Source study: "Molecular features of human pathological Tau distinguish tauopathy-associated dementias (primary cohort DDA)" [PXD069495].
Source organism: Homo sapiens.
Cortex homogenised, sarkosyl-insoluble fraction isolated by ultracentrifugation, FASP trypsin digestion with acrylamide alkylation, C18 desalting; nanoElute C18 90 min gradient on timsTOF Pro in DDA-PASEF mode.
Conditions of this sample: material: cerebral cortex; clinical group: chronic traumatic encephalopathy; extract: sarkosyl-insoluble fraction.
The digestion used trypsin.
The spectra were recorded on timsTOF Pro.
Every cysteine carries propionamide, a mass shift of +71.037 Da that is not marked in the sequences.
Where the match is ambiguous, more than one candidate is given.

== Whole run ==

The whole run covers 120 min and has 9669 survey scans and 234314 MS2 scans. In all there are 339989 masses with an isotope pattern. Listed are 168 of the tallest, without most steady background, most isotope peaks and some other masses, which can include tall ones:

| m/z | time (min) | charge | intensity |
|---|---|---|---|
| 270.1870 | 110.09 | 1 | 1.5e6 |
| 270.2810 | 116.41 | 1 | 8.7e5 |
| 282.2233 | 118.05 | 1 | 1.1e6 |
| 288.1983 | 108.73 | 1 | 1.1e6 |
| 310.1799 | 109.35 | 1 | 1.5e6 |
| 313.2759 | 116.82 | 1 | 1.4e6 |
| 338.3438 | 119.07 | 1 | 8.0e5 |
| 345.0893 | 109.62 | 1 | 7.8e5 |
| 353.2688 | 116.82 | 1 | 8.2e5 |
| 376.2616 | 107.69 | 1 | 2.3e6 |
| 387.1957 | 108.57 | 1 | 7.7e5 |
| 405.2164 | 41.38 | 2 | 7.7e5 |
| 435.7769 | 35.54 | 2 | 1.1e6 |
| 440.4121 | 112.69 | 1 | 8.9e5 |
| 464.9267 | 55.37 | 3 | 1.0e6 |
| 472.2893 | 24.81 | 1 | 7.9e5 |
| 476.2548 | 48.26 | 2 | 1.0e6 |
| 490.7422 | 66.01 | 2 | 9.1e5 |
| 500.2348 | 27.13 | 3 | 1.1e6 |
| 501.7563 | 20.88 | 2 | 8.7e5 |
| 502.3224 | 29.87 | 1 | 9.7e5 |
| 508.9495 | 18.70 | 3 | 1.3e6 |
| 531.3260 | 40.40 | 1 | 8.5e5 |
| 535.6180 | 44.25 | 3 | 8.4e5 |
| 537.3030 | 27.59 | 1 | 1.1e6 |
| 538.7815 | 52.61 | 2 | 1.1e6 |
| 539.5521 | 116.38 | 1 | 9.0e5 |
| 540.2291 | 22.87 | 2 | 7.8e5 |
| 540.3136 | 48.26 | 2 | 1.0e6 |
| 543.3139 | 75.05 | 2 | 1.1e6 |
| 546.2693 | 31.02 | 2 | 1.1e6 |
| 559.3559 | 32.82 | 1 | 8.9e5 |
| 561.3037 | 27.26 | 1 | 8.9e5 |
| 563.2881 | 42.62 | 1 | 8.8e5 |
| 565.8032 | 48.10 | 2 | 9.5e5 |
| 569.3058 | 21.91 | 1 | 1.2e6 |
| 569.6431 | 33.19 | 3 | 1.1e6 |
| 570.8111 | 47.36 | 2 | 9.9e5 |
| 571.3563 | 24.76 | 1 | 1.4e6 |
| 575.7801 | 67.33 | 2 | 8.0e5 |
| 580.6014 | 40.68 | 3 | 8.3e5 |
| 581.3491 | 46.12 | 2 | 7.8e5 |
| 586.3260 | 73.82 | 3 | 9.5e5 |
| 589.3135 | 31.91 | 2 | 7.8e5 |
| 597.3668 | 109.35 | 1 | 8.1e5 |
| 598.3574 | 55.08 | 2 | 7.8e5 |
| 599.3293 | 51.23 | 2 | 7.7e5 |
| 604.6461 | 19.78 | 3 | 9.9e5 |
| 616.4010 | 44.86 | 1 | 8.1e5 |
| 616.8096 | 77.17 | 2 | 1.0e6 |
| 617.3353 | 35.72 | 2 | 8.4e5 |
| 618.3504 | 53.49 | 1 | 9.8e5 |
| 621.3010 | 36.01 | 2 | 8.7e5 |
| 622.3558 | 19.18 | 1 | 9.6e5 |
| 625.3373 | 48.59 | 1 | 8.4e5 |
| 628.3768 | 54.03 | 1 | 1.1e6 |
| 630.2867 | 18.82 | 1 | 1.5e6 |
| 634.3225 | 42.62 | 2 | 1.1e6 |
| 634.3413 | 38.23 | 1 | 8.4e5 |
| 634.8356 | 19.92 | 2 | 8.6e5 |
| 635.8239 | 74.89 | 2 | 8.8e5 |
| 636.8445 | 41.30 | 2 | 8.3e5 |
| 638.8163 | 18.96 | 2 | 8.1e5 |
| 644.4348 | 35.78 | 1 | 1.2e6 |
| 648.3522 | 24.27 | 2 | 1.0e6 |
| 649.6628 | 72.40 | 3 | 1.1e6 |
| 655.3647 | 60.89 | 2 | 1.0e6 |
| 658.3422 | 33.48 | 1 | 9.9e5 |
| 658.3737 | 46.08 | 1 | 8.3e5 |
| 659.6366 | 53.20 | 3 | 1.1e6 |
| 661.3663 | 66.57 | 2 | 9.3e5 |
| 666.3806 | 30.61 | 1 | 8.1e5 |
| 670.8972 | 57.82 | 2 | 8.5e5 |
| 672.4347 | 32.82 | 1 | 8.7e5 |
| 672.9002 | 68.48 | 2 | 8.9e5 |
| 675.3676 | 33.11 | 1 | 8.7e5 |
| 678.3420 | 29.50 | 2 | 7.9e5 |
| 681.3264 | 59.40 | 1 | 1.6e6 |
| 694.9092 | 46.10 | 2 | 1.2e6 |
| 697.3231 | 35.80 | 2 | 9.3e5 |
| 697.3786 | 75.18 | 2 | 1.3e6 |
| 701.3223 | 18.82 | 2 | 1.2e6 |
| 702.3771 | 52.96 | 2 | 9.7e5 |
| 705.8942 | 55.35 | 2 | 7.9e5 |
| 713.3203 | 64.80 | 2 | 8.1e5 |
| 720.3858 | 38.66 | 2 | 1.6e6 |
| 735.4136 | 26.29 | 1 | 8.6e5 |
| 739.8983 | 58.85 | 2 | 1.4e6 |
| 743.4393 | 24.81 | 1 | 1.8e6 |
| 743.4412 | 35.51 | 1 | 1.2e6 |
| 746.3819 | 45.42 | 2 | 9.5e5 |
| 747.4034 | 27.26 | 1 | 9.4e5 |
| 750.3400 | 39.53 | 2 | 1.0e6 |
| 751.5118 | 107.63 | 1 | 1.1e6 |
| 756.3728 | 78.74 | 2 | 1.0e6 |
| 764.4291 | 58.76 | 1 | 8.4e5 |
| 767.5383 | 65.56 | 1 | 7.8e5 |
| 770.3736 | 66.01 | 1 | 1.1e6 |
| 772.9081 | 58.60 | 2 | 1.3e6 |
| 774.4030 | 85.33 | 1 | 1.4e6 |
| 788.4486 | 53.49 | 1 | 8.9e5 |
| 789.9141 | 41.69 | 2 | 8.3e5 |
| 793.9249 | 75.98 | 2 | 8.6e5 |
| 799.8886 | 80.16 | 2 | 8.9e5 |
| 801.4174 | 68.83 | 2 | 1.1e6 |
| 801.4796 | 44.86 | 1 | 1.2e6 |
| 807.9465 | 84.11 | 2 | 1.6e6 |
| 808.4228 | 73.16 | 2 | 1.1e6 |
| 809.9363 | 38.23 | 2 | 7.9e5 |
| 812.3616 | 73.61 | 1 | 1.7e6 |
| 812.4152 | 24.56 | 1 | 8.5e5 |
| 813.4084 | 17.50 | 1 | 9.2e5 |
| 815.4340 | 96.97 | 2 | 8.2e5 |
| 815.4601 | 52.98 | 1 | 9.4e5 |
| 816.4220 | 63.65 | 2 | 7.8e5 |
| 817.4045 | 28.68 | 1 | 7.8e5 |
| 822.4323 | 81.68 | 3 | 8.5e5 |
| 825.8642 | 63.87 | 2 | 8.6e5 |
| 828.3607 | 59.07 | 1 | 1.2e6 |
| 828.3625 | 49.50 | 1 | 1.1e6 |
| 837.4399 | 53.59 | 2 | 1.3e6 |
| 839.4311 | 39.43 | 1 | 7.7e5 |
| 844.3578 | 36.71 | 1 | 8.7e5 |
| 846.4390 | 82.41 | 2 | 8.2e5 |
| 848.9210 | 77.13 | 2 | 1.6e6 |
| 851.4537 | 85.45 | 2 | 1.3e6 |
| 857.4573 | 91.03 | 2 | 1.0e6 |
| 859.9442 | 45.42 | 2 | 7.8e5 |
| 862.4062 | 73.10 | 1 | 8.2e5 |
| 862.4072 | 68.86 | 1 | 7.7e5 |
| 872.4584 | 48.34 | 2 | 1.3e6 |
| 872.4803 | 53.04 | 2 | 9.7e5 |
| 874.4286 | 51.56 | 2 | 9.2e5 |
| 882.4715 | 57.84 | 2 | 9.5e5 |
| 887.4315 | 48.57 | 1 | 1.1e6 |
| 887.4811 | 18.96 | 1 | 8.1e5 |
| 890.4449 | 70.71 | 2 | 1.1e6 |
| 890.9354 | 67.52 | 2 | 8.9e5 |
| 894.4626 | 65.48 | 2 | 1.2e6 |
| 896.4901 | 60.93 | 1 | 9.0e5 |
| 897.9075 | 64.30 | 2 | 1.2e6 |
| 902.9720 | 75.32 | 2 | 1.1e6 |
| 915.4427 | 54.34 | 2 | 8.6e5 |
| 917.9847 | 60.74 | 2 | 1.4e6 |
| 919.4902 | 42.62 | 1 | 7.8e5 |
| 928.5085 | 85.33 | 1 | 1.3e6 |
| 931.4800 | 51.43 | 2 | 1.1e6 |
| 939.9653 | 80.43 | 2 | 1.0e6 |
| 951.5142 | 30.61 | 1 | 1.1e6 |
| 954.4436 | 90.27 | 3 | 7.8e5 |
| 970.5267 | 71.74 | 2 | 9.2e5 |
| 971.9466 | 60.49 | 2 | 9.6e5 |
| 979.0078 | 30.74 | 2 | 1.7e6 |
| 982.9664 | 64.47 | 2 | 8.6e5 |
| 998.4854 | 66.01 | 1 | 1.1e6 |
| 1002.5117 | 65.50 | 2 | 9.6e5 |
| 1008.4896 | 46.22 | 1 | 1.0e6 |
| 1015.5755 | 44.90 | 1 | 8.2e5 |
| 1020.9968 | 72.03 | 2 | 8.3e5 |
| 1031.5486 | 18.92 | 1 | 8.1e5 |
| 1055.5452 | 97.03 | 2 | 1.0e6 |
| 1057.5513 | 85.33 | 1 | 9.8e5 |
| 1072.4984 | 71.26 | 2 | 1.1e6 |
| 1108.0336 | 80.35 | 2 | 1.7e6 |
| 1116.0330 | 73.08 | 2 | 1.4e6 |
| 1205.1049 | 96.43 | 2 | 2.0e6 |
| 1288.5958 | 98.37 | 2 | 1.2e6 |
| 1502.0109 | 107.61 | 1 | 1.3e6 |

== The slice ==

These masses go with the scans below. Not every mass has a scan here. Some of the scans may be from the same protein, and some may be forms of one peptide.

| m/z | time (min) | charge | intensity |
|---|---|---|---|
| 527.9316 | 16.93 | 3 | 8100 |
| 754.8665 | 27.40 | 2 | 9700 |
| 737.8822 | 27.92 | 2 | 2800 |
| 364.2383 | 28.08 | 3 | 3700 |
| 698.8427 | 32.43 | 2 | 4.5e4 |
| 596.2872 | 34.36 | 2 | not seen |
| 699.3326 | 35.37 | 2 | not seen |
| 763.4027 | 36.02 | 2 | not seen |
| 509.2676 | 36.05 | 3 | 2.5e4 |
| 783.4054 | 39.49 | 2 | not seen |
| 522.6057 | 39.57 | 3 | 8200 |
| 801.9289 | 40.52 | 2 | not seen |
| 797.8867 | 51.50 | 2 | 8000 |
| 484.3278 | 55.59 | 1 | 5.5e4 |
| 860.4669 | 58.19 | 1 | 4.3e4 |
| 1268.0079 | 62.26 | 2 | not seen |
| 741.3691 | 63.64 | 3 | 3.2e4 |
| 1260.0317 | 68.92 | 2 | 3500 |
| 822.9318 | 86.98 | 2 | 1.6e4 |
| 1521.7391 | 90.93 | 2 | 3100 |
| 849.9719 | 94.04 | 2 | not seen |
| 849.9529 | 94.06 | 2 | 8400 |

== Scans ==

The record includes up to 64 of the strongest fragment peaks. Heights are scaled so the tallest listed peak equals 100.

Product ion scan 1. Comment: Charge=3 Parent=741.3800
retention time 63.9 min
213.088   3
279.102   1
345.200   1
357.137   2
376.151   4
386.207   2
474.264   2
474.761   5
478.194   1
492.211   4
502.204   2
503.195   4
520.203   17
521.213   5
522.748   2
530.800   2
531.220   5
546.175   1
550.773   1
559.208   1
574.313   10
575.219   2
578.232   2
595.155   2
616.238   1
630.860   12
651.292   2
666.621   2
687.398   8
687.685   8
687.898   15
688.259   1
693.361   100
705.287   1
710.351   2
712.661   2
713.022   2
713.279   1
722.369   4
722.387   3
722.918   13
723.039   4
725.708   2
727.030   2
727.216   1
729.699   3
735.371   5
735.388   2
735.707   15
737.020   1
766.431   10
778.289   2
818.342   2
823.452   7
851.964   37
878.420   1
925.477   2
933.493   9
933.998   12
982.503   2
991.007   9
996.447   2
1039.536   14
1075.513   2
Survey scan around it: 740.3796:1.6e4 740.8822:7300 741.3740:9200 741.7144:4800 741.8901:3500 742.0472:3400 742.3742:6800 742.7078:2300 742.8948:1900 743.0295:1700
Best match: GSPDYGNSALLSLPGYRPTTR, 99%
Source protein: Nuclear mitotic apparatus protein 1 (NUMA1, Q14980)
Annotated peaks: 213.088 int. PD, 357.137 b4, 376.151 int. PDY, 474.264 y4, 492.211 a5, 520.203 b5, 530.800 y9++, 559.208 b6-H2O, 574.313 y10++, 630.860 y11++, 687.398 y12++, 693.361 y19+++, 722.369 y20+++, 722.918 y13++, 735.371 p-H2O+++, 735.707 p-NH3+++, 766.431 y14++, 778.289 b8, 823.452 y15++, 851.964 y16++, 933.493 y17++, 933.998 y17++ iso1, 982.503 y18-NH3++, 991.007 y18++, 1039.536 y19++, 1075.513 b11

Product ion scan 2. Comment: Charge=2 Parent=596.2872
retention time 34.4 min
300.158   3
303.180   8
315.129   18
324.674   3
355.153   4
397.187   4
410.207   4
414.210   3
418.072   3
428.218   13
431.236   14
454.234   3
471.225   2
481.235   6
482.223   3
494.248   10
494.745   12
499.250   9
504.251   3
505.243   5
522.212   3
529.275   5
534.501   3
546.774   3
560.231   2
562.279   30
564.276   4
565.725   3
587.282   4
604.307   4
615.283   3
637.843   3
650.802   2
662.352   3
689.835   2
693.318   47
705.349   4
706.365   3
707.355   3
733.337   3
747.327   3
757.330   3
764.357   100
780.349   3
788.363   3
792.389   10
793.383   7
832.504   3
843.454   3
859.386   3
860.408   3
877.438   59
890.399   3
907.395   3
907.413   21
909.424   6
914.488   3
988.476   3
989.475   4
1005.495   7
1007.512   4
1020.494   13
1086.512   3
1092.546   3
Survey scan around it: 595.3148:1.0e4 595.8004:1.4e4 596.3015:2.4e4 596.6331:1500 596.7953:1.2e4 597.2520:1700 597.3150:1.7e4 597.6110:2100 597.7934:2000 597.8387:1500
Best match: DAQIAMMQQR, 99%
Source protein: Nuclear mitotic apparatus protein 1 (NUMA1, Q14980)
Annotated peaks: 303.180 y2, 315.129 b3, 410.207 b4-H2O, 414.210 y3-NH3, 428.218 b4, 431.236 y3, 481.235 b5-H2O, 482.223 b5-NH3, 494.745 y8-NH3++, 499.250 b5, 562.279 y4, 587.282 p-H2O++, 693.318 y5, 747.327 y6-NH3, 764.357 y6, 860.408 y7-NH3, 877.438 y7, 988.476 y8-NH3, 1005.495 y8
Apparently also in the isolation window: GIIDSTVSDQR [z=2] - 604.307 y5, 705.349 y6, 792.389 y7, 907.413 y8, 1020.494 y9

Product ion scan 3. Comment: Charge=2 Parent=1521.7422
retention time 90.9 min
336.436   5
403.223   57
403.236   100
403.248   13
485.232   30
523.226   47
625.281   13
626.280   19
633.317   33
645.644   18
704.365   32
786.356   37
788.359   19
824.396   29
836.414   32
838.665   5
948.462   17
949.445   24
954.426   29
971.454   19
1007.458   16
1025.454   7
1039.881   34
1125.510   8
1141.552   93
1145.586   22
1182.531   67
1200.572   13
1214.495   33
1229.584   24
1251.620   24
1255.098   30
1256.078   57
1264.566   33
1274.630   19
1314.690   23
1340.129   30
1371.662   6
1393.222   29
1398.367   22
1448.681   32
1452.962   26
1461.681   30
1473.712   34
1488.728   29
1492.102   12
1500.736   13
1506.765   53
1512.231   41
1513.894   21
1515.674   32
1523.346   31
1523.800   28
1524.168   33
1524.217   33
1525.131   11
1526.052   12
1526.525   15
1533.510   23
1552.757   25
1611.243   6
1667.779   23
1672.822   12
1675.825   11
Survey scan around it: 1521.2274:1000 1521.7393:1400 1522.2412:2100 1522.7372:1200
Best match: QQVEGTAQEAVSAAGAAAQQ(deam)VVDQATEAGQK, 85% or something else, 15%
Source protein: Adipogenesis regulatory factor (ADIRF, Q15847)
Annotated peaks: 403.236 y4, 485.232 b4, 626.280 b6-NH3, 633.317 y6, 704.365 y7, 824.396 b8-H2O, 954.426 b9-NH3, 971.454 b9, 1025.454 b10-NH3, 1141.552 b11, 1145.586 y11, 1200.572 y25++, 1274.630 y12, 1448.681 y30-H2O++, 1473.712 y14, 1672.822 y17

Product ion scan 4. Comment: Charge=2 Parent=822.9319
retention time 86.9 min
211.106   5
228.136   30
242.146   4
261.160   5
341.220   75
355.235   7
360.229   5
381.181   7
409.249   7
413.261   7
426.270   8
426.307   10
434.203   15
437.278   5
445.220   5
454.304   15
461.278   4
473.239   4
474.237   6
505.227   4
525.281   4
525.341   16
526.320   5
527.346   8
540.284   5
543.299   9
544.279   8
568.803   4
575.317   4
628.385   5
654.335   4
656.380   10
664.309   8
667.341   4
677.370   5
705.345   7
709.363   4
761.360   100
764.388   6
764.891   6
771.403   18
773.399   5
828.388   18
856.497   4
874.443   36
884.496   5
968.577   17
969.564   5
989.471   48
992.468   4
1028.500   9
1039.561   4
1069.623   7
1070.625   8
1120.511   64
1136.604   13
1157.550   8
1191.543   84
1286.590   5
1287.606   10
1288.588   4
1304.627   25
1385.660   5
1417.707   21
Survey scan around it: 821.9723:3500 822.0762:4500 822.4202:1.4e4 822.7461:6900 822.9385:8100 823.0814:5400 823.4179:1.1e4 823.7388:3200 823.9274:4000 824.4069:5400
Best match: VQLIAMDLPMVSGDR, 99%
Source protein: Sodium channel protein type 2 subunit alpha (SCN2A, Q99250) (or a close relative)
Annotated peaks: 211.106 b2-NH3, 228.136 b2, 341.220 b3, 355.235 int. QLI, 381.181 y7++, 426.270 int. QLIA, 426.307 a4, 434.203 y4, 437.278 b4-NH3, 454.304 b4, 525.341 b5, 628.385 a6, 656.380 b6, 664.309 y6, 709.363 y13++, 761.360 y7, 764.388 y14-H2O++, 764.891 y14-NH3++, 771.403 b7, 773.399 y14++, 856.497 a8, 874.443 y8, 884.496 b8, 989.471 y9, 1120.511 y10, 1191.543 y11, 1287.606 y12-NH3, 1304.627 y12, 1417.707 y13
Apparently also in the isolation window: IFVEESIYDEFVR [z=2] - 261.160 b2, 360.229 b3, 705.345 b6, 828.388 y6, 1028.500 y8, 1157.550 y9, 1286.590 y10, 1385.660 y11

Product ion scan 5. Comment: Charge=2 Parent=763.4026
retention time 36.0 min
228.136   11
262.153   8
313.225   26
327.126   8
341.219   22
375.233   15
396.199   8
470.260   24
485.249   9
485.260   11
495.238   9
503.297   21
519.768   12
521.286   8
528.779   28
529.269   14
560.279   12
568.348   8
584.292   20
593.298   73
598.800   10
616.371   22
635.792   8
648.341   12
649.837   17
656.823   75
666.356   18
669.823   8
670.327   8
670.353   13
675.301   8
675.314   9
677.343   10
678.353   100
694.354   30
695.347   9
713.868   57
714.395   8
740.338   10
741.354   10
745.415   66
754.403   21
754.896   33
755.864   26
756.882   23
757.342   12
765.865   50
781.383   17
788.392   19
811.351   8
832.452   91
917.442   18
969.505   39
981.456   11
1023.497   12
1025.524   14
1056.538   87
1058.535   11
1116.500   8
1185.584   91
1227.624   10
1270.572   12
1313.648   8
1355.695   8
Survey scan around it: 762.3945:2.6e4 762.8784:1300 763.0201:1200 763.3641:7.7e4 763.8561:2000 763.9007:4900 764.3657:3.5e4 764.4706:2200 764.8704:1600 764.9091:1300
Best match: VAGIESHSELQISR, 99%
Source protein: Nuclear mitotic apparatus protein 1 (NUMA1, Q14980)
Annotated peaks: 228.136 b3, 262.153 y2, 313.225 a4, 341.219 b4, 375.233 y3, 470.260 b5, 485.260 y8++, 503.297 y4, 519.768 y9-H2O++, 528.779 y9++, 584.292 y10-H2O++, 593.298 y10++, 616.371 y5, 649.837 y11++, 666.356 a7, 678.353 y12++, 694.354 b7, 713.868 y13++, 745.415 y6, 754.403 p-H2O++, 754.896 p-NH3++, 781.383 b8, 832.452 y7, 969.505 y8, 1023.497 b10, 1056.538 y9, 1185.584 y10, 1355.695 y12

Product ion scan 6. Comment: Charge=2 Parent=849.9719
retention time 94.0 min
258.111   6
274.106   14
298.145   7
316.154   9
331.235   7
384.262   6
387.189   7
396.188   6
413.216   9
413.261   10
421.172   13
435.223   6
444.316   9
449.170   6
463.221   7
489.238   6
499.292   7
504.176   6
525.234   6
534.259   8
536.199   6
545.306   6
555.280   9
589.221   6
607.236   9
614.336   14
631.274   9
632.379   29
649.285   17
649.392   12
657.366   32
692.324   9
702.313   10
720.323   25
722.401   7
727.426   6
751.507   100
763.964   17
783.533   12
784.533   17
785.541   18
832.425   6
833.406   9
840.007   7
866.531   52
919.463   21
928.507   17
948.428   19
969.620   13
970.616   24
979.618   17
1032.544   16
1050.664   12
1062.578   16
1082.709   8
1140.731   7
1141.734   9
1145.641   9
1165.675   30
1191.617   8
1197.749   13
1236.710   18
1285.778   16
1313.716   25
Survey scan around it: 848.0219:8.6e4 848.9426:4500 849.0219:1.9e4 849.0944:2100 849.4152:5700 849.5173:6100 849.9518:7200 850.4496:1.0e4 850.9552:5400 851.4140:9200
Best match: LSDFADALDPPLLIAK, 99%
Source protein: Sodium channel protein type 2 subunit alpha (SCN2A, Q99250)
Annotated peaks: 258.111 int. ADA, 298.145 b3-H2O, 316.154 b3, 331.235 y3, 421.172 int. SDFA, 435.223 a4, 444.316 y4, 449.170 int. DFAD, 463.221 b4, 534.259 b5, 631.274 b6-H2O, 649.285 b6, 692.324 a7, 702.313 b7-H2O, 720.323 b7, 751.507 y7, 833.406 b8, 866.531 y8, 948.428 b9, 979.618 y9, 1050.664 y10, 1165.675 y11, 1236.710 y12

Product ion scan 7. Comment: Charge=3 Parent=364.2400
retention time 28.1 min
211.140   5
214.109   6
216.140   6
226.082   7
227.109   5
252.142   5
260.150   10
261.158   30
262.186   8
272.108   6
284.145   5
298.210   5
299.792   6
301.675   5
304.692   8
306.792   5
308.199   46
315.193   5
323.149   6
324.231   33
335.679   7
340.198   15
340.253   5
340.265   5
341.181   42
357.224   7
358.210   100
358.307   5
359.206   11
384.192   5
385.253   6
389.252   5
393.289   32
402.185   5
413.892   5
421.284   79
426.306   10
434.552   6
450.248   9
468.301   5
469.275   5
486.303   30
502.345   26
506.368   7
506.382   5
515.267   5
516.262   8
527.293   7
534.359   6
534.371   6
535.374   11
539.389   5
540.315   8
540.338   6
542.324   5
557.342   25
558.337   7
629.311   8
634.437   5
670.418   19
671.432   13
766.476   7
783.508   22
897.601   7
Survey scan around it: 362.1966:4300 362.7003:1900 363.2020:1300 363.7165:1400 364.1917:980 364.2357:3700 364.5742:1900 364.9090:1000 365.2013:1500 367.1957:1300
Best match: PPLLIAKPNK, 99%
Source protein: Sodium channel protein type 2 subunit alpha (SCN2A, Q99250) (or a close relative)
Annotated peaks: 261.158 y2, 308.199 b3, 324.231 int. PLL, 340.198 y3-H2O, 341.181 y3-NH3, 358.210 y3, 393.289 a4, 421.284 b4, 426.306 int. LIAK, 469.275 y4-NH3, 486.303 y4, 534.371 b5, 540.315 y5-NH3, 557.342 y5, 670.418 y6, 766.476 y7-NH3, 783.508 y7

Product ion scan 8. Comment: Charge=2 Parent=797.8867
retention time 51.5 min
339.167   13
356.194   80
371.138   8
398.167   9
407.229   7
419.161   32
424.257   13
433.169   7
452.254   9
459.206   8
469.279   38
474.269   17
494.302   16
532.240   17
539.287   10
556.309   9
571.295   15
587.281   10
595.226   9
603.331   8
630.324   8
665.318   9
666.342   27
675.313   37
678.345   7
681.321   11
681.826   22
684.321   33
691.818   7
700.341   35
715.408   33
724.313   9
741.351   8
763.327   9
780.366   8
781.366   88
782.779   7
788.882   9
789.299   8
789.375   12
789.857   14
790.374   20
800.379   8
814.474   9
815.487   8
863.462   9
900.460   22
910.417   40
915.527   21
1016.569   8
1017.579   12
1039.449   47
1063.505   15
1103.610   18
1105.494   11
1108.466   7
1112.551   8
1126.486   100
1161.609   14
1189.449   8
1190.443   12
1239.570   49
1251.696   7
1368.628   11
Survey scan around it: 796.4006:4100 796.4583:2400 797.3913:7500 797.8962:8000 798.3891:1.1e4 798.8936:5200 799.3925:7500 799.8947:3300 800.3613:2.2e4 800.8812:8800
Best match: INQLSEEN(deam)GDLSFK, 99%
Source protein: Nuclear mitotic apparatus protein 1 (NUMA1, Q14980)
Annotated peaks: 339.167 b3-NH3, 356.194 b3, 452.254 b4-NH3, 459.206 int. LSEE, 469.279 b4, 494.302 y4, 539.287 b5-NH3, 556.309 b5, 666.342 y6, 675.313 y12-H2O++, 684.321 y12++, 741.351 y13++, 781.366 y7, 788.882 p-H2O++, 789.375 p-NH3++, 910.417 y8, 1039.449 y9, 1108.466 y10-H2O, 1126.486 y10, 1239.570 y11

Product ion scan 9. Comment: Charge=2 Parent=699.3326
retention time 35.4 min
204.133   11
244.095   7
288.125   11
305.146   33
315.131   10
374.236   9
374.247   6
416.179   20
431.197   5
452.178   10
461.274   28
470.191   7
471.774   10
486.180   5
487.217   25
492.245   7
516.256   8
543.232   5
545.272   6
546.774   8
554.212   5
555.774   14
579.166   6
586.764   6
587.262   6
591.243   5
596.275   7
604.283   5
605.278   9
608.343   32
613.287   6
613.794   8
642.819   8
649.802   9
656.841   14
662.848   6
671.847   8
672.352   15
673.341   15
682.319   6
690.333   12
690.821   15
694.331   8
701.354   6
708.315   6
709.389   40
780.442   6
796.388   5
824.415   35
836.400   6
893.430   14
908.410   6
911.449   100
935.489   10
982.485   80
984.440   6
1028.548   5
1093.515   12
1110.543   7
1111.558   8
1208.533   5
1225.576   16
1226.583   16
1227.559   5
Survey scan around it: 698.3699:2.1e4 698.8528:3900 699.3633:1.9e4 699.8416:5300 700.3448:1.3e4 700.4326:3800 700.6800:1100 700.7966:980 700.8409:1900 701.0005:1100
Best match: TAN(deam)QASDTFSGIGK, 99%
Source protein: Adipogenesis regulatory factor (ADIRF, Q15847)
Annotated peaks: 204.133 y2, 244.095 int. N(deam)Q, 288.125 b3, 315.131 int. AN(deam)Q, 374.236 y4, 416.179 b4, 461.274 y5, 470.191 b5-NH3, 487.217 b5, 546.774 y11-H2O++, 555.774 y11++, 604.283 y12-H2O++, 608.343 y6, 613.287 y12++, 613.794 y12++ iso1, 690.333 p-H2O++, 690.821 p-NH3++, 709.389 y7, 824.415 y8, 893.430 y9-H2O, 911.449 y9, 982.485 y10, 1093.515 y11-NH3, 1110.543 y11, 1208.533 y12-NH3, 1225.576 y12, 1226.583 y12 iso1

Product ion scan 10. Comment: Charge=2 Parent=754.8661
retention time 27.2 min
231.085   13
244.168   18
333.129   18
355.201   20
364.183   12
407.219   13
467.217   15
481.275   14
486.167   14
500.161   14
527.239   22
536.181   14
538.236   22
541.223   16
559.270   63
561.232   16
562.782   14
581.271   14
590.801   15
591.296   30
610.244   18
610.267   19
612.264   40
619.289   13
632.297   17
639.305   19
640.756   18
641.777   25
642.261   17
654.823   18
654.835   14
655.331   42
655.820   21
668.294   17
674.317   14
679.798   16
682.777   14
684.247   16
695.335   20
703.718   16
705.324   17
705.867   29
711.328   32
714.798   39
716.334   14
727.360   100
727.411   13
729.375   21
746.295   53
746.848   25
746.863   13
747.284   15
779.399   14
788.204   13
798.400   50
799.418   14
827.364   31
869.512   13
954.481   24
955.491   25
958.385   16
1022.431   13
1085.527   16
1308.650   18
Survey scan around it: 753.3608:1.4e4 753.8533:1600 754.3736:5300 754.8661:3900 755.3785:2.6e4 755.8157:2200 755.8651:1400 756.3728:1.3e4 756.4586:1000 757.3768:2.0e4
Best match: AEAGPEGVAPAPEGEK, 90%
Source protein: Hypoxia up-regulated protein 1 (HYOU1, Q9Y4L1)
Annotated peaks: 559.270 y5, 590.801 y12++, 612.264 b7, 654.823 y14++, 711.328 b8, 727.360 y7, 798.400 y8, 954.481 y10, 955.491 y10 iso1, 1308.650 y14

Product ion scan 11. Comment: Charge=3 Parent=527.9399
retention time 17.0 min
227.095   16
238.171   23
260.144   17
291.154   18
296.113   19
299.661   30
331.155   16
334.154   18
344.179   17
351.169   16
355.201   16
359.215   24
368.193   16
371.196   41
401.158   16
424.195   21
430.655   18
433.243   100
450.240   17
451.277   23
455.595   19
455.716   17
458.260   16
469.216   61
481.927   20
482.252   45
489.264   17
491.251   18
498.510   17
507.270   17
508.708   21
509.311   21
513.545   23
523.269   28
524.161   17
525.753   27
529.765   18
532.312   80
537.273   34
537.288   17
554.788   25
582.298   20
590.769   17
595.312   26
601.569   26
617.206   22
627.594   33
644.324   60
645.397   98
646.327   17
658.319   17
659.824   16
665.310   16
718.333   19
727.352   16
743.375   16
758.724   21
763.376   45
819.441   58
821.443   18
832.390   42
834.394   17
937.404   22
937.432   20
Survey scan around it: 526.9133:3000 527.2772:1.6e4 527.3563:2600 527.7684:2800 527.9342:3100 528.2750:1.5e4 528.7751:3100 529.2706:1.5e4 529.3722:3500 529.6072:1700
Best match: KHPSSPECLVSAQK, 99%
Source protein: Nuclear mitotic apparatus protein 1 (NUMA1, Q14980)
Annotated peaks: 238.171 a2, 433.243 y4, 450.240 b4, 469.216 b8++, 523.269 y9++, 525.753 b9++, 532.312 y5, 537.273 b5, 645.397 y6, 727.352 y13++, 763.376 b7, 819.441 y7, 937.432 b8

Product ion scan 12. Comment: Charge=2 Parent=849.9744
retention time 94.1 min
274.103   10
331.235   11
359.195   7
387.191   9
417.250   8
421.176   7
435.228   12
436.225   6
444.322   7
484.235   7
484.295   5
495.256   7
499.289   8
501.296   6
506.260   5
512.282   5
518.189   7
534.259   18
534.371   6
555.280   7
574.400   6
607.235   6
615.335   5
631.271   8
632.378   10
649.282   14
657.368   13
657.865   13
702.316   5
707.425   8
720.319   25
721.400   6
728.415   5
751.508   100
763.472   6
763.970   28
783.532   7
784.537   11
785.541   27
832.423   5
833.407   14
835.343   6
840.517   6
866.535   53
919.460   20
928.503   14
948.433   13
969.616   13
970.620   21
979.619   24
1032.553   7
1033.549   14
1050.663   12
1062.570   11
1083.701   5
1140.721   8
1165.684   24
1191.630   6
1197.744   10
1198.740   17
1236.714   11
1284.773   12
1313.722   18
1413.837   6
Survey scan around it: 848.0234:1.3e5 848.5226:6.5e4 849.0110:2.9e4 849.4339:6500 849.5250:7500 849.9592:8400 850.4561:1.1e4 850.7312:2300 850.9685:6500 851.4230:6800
The same precursor as scan 6 and at about the same time. The peaks in common include that scan's y3, y4, y7, y8, y9, y10, y11 and y12.
Best match: LSDFADALDPPLLIAK, 99%
Source protein: Sodium channel protein type 2 subunit alpha (SCN2A, Q99250)
Annotated peaks: 331.235 y3, 444.322 y4, 506.260 a5, 534.259 b5, 631.271 b6-H2O, 649.282 b6, 702.316 b7-H2O, 720.319 b7, 751.508 y7, 833.407 b8, 866.535 y8, 948.433 b9, 979.619 y9, 1050.663 y10, 1165.684 y11, 1236.714 y12

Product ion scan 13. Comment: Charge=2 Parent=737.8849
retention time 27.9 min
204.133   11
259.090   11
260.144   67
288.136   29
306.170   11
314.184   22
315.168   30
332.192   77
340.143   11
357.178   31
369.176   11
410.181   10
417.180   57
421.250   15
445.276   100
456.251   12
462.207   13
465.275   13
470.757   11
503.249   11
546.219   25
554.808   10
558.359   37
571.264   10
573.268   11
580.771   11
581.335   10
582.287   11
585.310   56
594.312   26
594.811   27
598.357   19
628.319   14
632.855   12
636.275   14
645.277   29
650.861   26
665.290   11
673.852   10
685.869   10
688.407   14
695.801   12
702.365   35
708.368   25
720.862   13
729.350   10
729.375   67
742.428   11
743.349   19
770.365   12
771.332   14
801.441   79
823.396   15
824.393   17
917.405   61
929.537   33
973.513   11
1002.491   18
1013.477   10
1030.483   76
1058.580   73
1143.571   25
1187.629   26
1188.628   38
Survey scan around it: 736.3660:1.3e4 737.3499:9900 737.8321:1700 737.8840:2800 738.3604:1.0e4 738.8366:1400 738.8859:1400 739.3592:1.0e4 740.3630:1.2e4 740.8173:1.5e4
Best match: CLEEKNEILQGK, 99%
Source protein: Nuclear mitotic apparatus protein 1 (NUMA1, Q14980)
Annotated peaks: 204.133 y2, 259.090 int. EE, 260.144 a2, 288.136 b2, 315.168 y3-NH3, 332.192 y3, 357.178 int. NEI, 417.180 b3, 445.276 y4, 465.275 y8++, 546.219 b4, 558.359 y5, 585.310 y10-H2O++, 594.312 y10++, 594.811 y10++ iso1, 650.861 y11++, 729.375 p-NH3++, 771.332 b6-NH3, 801.441 y7, 917.405 b7, 929.537 y8, 1002.491 a8, 1030.483 b8, 1058.580 y9, 1143.571 b9, 1187.629 y10, 1188.628 y10 iso1

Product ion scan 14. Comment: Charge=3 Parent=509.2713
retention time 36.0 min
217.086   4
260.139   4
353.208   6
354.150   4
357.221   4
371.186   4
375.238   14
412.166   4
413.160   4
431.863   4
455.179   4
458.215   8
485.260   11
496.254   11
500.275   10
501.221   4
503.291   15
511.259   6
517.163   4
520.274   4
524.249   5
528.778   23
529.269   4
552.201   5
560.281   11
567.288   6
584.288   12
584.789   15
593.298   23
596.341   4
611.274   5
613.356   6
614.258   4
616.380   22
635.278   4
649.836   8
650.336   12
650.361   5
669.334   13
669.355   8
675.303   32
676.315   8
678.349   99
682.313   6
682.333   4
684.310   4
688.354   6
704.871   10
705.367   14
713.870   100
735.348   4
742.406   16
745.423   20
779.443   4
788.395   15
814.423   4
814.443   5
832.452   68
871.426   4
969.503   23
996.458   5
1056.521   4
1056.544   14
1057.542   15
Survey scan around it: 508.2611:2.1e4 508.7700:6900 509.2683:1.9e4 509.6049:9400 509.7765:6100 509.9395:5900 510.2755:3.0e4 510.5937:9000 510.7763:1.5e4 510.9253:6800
Same neutral mass as scan 5, in a different charge state and at about the same time. Recurring here: scan 5's y8, y8++, y9, y9++, y10++, y11++, y12++ and y13++.
Best match: VAGIESHSELQISR, 99%
Source protein: Nuclear mitotic apparatus protein 1 (NUMA1, Q14980)
Annotated peaks: 357.221 y3-H2O, 375.238 y3, 485.260 y8++, 503.291 y4, 528.778 y9++, 567.288 b11-H2O++, 584.288 y10-H2O++, 584.789 y10-NH3++, 593.298 y10++, 616.380 y5, 649.836 y11++, 650.336 y11++ iso1, 678.349 y12++, 704.871 y13-H2O++, 705.367 y13-NH3++, 713.870 y13++, 745.423 y6, 814.443 y7-H2O, 832.452 y7, 969.503 y8, 1056.544 y9, 1057.542 y9 iso1

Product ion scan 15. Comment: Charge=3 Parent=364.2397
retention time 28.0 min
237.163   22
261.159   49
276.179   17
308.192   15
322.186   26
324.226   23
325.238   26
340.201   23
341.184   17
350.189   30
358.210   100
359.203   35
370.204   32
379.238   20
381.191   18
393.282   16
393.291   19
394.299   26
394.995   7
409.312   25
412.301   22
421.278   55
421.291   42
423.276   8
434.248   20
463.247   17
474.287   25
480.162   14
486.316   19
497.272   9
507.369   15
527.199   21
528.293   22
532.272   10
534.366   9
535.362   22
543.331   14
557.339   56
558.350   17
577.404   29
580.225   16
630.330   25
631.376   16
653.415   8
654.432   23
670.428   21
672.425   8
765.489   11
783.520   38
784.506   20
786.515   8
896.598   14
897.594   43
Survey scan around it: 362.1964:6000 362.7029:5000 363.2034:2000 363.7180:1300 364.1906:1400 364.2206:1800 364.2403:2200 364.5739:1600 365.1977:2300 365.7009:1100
The same precursor as scan 7 and at about the same time. Recurring here: that scan's b3, b4, b5, y2, y3, y5, y6 and y7.
Best match: PPLLIAKPNK, 99%
Source protein: Sodium channel protein type 2 subunit alpha (SCN2A, Q99250) (or a close relative)
Annotated peaks: 261.159 y2, 308.192 b3, 340.201 y3-H2O, 341.184 y3-NH3, 358.210 y3, 421.278 b4, 534.366 b5, 557.339 y5, 670.428 y6, 783.520 y7, 896.598 y8

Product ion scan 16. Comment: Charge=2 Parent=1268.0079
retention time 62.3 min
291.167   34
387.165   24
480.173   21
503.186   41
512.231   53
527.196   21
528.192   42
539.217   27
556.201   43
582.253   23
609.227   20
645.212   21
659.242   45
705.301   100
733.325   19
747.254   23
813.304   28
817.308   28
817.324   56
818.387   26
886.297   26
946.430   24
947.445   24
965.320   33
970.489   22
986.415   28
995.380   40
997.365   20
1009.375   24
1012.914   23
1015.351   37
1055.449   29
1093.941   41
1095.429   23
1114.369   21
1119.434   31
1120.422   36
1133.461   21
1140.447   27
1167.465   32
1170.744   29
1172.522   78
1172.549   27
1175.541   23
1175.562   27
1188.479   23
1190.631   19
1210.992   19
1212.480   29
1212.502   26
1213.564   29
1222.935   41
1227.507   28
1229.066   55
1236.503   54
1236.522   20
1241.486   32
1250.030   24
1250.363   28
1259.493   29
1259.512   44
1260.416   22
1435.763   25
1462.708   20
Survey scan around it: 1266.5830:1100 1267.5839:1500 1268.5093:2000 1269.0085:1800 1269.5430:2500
Best match: NSFYM(ox)GTCQDEPEQLDDWNR, 99%
Source protein: Nuclear mitotic apparatus protein 1 (NUMA1, Q14980)
Annotated peaks: 659.242 b5, 705.301 y5, 817.324 b7, 818.387 y6, 946.430 y7, 1093.941 y17++, 1119.434 b9, 1167.465 y18++, 1172.522 y9, 1210.992 y19++, 1259.493 p-NH3++

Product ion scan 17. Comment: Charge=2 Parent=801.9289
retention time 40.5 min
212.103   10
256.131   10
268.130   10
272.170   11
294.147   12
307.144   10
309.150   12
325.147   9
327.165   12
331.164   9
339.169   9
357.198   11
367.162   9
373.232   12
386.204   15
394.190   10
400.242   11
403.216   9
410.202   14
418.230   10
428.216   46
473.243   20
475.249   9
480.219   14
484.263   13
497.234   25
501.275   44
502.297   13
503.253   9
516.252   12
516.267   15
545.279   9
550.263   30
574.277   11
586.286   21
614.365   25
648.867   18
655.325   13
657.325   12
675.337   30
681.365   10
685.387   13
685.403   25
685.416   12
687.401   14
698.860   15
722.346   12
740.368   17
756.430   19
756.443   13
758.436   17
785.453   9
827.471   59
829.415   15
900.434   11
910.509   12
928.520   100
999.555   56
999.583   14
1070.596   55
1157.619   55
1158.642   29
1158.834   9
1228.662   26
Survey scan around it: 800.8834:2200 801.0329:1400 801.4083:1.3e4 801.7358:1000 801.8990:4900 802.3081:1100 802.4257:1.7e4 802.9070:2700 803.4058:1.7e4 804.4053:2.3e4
Best match: ATTTASAATAAAIGATPR, 99%
Source protein: Nuclear mitotic apparatus protein 1 (NUMA1, Q14980)
Annotated peaks: 256.131 b3-H2O, 272.170 y2, 327.165 int. GATP, 428.216 b5-H2O, 501.275 y5, 586.286 b7-H2O, 614.365 y6, 657.325 b8-H2O, 675.337 b8, 685.403 y7, 756.430 y8, 827.471 y9, 829.415 b10-H2O, 900.434 b11-H2O, 910.509 y10-H2O, 928.520 y10, 999.555 y11, 1070.596 y12, 1157.619 y13, 1228.662 y14

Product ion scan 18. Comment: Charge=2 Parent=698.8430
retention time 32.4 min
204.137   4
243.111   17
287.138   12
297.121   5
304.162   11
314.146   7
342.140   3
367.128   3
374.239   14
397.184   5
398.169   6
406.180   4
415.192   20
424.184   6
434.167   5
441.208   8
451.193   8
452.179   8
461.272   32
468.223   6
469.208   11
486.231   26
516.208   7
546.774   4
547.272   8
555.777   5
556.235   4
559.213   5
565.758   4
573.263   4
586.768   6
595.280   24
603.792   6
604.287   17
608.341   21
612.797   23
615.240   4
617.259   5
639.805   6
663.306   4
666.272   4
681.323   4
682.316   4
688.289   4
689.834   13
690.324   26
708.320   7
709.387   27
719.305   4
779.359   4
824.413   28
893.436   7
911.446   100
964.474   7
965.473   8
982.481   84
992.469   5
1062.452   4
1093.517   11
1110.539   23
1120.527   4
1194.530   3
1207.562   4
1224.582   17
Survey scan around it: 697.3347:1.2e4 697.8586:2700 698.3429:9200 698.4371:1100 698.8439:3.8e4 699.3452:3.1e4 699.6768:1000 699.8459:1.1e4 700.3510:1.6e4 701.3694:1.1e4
Compared with scan 9, the neutral mass is about 0.98 Da lighter. Recurring here: scan 9's y5, y6, y7, y8, y9, y10, y11 and y11++. Moved by the same mass, divided by the ion's charge: that scan's b3 to 287.138, b4 to 415.192, b5 to 486.231, y12 to 1224.582, y12++ to 612.797.
Best match: TANQASDTFSGIGK, 99%
Source protein: Adipogenesis regulatory factor (ADIRF, Q15847)
Annotated peaks: 204.137 y2, 287.138 b3, 314.146 int. ANQ, 374.239 y4, 397.184 b4-H2O, 398.169 b4-NH3, 415.192 b4, 461.272 y5, 468.223 b5-H2O, 469.208 b5-NH3, 486.231 b5, 546.774 y11-H2O++, 555.777 y11++, 556.235 b6-NH3, 573.263 b6, 603.792 y12-H2O++, 604.287 y12-NH3++, 608.341 y6, 612.797 y12++, 639.805 y13-NH3++, 688.289 b7, 689.834 p-H2O++, 690.324 p-NH3++, 709.387 y7, 824.413 y8, 893.436 y9-H2O, 911.446 y9, 964.474 y10-H2O, 965.473 y10-H2O iso1, 982.481 y10, 1062.452 b11-H2O, 1093.517 y11-NH3, 1110.539 y11, 1207.562 y12-NH3, 1224.582 y12

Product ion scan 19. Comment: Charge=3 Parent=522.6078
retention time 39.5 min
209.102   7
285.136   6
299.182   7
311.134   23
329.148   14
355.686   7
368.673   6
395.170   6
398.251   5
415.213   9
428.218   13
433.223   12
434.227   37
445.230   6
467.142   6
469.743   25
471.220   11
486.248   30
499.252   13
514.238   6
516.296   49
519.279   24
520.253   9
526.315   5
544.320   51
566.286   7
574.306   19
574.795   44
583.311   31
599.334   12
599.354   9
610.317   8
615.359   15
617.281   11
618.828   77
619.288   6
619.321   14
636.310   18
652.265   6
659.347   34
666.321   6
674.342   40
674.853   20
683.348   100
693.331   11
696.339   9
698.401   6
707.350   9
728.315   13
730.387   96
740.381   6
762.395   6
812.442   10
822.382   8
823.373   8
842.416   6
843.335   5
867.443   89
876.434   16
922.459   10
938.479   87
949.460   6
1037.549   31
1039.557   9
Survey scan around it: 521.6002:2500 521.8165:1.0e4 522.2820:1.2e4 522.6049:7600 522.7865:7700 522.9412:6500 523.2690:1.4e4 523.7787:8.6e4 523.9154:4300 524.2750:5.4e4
Best match: SLEAQVAHADQQLR, 99%
Source protein: Nuclear mitotic apparatus protein 1 (NUMA1, Q14980)
Annotated peaks: 209.102 int. AH, 311.134 int. EAQ-H2O, 329.148 int. EAQ, 395.170 int. AHAD, 398.251 y3-H2O, 428.218 int. EAQV, 434.227 y7++, 445.230 b9-H2O++, 469.743 y8++, 519.279 y9++, 544.320 y4, 574.306 y10-H2O++, 574.795 y10-NH3++, 583.311 y10++, 610.317 b6-H2O, 618.828 y11++, 659.347 y5, 674.342 y12-H2O++, 683.348 y12++, 730.387 y6, 867.443 y7, 938.479 y8, 1037.549 y9

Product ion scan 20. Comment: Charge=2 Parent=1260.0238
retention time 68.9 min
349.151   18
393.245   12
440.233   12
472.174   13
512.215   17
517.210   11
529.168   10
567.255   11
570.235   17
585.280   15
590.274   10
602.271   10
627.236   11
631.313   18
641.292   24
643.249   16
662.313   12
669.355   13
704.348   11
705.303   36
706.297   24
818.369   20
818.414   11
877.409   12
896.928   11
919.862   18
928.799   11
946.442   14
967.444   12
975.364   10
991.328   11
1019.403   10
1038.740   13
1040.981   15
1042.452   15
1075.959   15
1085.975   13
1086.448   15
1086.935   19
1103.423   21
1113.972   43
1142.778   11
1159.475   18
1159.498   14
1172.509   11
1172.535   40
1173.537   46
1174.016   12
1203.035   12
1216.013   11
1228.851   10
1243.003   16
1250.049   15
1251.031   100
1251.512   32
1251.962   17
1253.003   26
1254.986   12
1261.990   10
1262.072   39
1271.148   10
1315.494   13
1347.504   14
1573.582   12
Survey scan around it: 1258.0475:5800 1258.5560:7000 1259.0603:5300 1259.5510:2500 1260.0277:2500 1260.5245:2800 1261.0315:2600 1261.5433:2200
Compared with scan 16, this peptide measures about 15.97 Da lighter. Shared peaks include that scan's y5, y6, y7 and y9. Shifted by that mass, divided by the ion's charge: that scan's y18++ to 1159.475.
Best match: NSFYMGTCQDEPEQLDDWNR, 99%
Source protein: Nuclear mitotic apparatus protein 1 (NUMA1, Q14980)
Annotated peaks: 349.151 b3, 512.215 b4, 590.274 y4, 643.249 b5, 705.303 y5, 818.369 y6, 946.442 y7, 975.364 b8, 1103.423 b9, 1159.475 y18++, 1172.535 y9, 1173.537 y9 iso1, 1251.031 p-H2O++, 1251.512 p-NH3++, 1347.504 b11, 1573.582 b13

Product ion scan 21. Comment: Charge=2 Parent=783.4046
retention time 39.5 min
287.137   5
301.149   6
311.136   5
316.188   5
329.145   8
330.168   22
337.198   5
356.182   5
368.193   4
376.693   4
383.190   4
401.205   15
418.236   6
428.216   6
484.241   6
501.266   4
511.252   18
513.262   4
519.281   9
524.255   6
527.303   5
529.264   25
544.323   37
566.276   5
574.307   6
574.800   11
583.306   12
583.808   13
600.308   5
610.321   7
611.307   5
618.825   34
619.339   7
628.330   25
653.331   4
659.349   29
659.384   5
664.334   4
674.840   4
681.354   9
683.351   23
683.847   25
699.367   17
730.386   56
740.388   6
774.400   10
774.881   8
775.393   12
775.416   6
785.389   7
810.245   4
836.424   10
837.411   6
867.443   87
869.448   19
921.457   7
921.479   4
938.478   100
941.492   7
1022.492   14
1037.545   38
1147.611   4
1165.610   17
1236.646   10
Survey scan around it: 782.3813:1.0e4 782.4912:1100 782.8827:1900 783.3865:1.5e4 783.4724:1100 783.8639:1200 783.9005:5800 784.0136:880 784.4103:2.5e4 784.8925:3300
Same neutral mass as scan 19, at another charge and at about the same time. Recurring here: that scan's y6, y7, y8, y9, y9++, y10++, y11++ and y12++.
Best match: SLEAQVAHADQQLR, 99%
Source protein: Nuclear mitotic apparatus protein 1 (NUMA1, Q14980)
Annotated peaks: 311.136 int. EAQ-H2O, 329.145 int. EAQ, 330.168 b3, 383.190 b4-H2O, 401.205 b4, 428.216 int. EAQV, 501.266 a5, 511.252 b5-H2O, 519.281 y9++, 527.303 y4-NH3, 529.264 b5, 544.323 y4, 574.307 y10-H2O++, 574.800 y10-NH3++, 583.306 y10++, 583.808 y10++ iso1, 610.321 b6-H2O, 611.307 b6-NH3, 618.825 y11++, 628.330 b6, 659.349 y5, 674.840 y12-NH3++, 681.354 b7-H2O, 683.351 y12++, 683.847 y12++ iso1, 699.367 b7, 730.386 y6, 774.400 p-H2O++, 774.881 p-NH3++, 836.424 b8, 867.443 y7, 921.457 y8-NH3, 938.478 y8, 1022.492 b10, 1037.545 y9, 1147.611 y10-H2O, 1165.610 y10, 1236.646 y11

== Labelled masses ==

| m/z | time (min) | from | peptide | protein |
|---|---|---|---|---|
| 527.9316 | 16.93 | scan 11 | KHPSSPECLVSAQK | NUMA1 |
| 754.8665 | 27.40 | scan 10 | AEAGPEGVAPAPEGEK | HYOU1 |
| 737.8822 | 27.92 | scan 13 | CLEEKNEILQGK | NUMA1 |
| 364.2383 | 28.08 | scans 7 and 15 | PPLLIAKPNK | SCN2A (or a close relative) |
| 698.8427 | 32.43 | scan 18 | TANQASDTFSGIGK | ADIRF |
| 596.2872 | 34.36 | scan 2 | DAQIAMMQQR | NUMA1 |
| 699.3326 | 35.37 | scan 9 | TAN(deam)QASDTFSGIGK | ADIRF |
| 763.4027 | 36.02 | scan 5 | VAGIESHSELQISR | NUMA1 |
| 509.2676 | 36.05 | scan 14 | VAGIESHSELQISR | NUMA1 |
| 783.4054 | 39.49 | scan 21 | SLEAQVAHADQQLR | NUMA1 |
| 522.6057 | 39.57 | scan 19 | SLEAQVAHADQQLR | NUMA1 |
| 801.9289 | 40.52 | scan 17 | ATTTASAATAAAIGATPR | NUMA1 |
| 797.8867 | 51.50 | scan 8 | INQLSEEN(deam)GDLSFK | NUMA1 |
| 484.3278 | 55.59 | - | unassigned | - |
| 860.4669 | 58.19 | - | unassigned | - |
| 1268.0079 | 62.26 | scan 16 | NSFYM(ox)GTCQDEPEQLDDWNR | NUMA1 |
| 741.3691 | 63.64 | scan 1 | GSPDYGNSALLSLPGYRPTTR | NUMA1 |
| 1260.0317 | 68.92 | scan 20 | NSFYMGTCQDEPEQLDDWNR | NUMA1 |
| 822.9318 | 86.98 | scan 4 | VQLIAMDLPMVSGDR | SCN2A (or a close relative) |
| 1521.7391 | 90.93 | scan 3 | QQVEGTAQEAVSAAGAAAQQ(deam)VVDQATEAGQK | ADIRF |
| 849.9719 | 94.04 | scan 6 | LSDFADALDPPLLIAK | SCN2A |
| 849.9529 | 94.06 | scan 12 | LSDFADALDPPLLIAK | SCN2A |

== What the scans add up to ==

- Scans 1, 2, 5, 8, 11, 13, 14, 16, 17, 19, 20 and 21: 9 peptides of Nuclear mitotic apparatus protein 1 (NUMA1, Q14980). These scans cover residues 73-86, 248-257, 313-326, 375-386, 856-869, 1682-1695, 1861-1881, 1900-1919 and 2091-2108 of its 2115 residues.
- Scans 3, 9 and 18: 2 peptides of Adipogenesis regulatory factor (ADIRF, Q15847). These scans cover residues 11-41 and 57-70 of its 76 residues.
- Scans 4, 6, 7, 12 and 15: 3 peptides of Sodium channel protein type 2 subunit alpha (SCN2A, Q99250). These scans cover residues 1818-1851 of its 2005 residues. 2 of the peptides could also come from a close relative.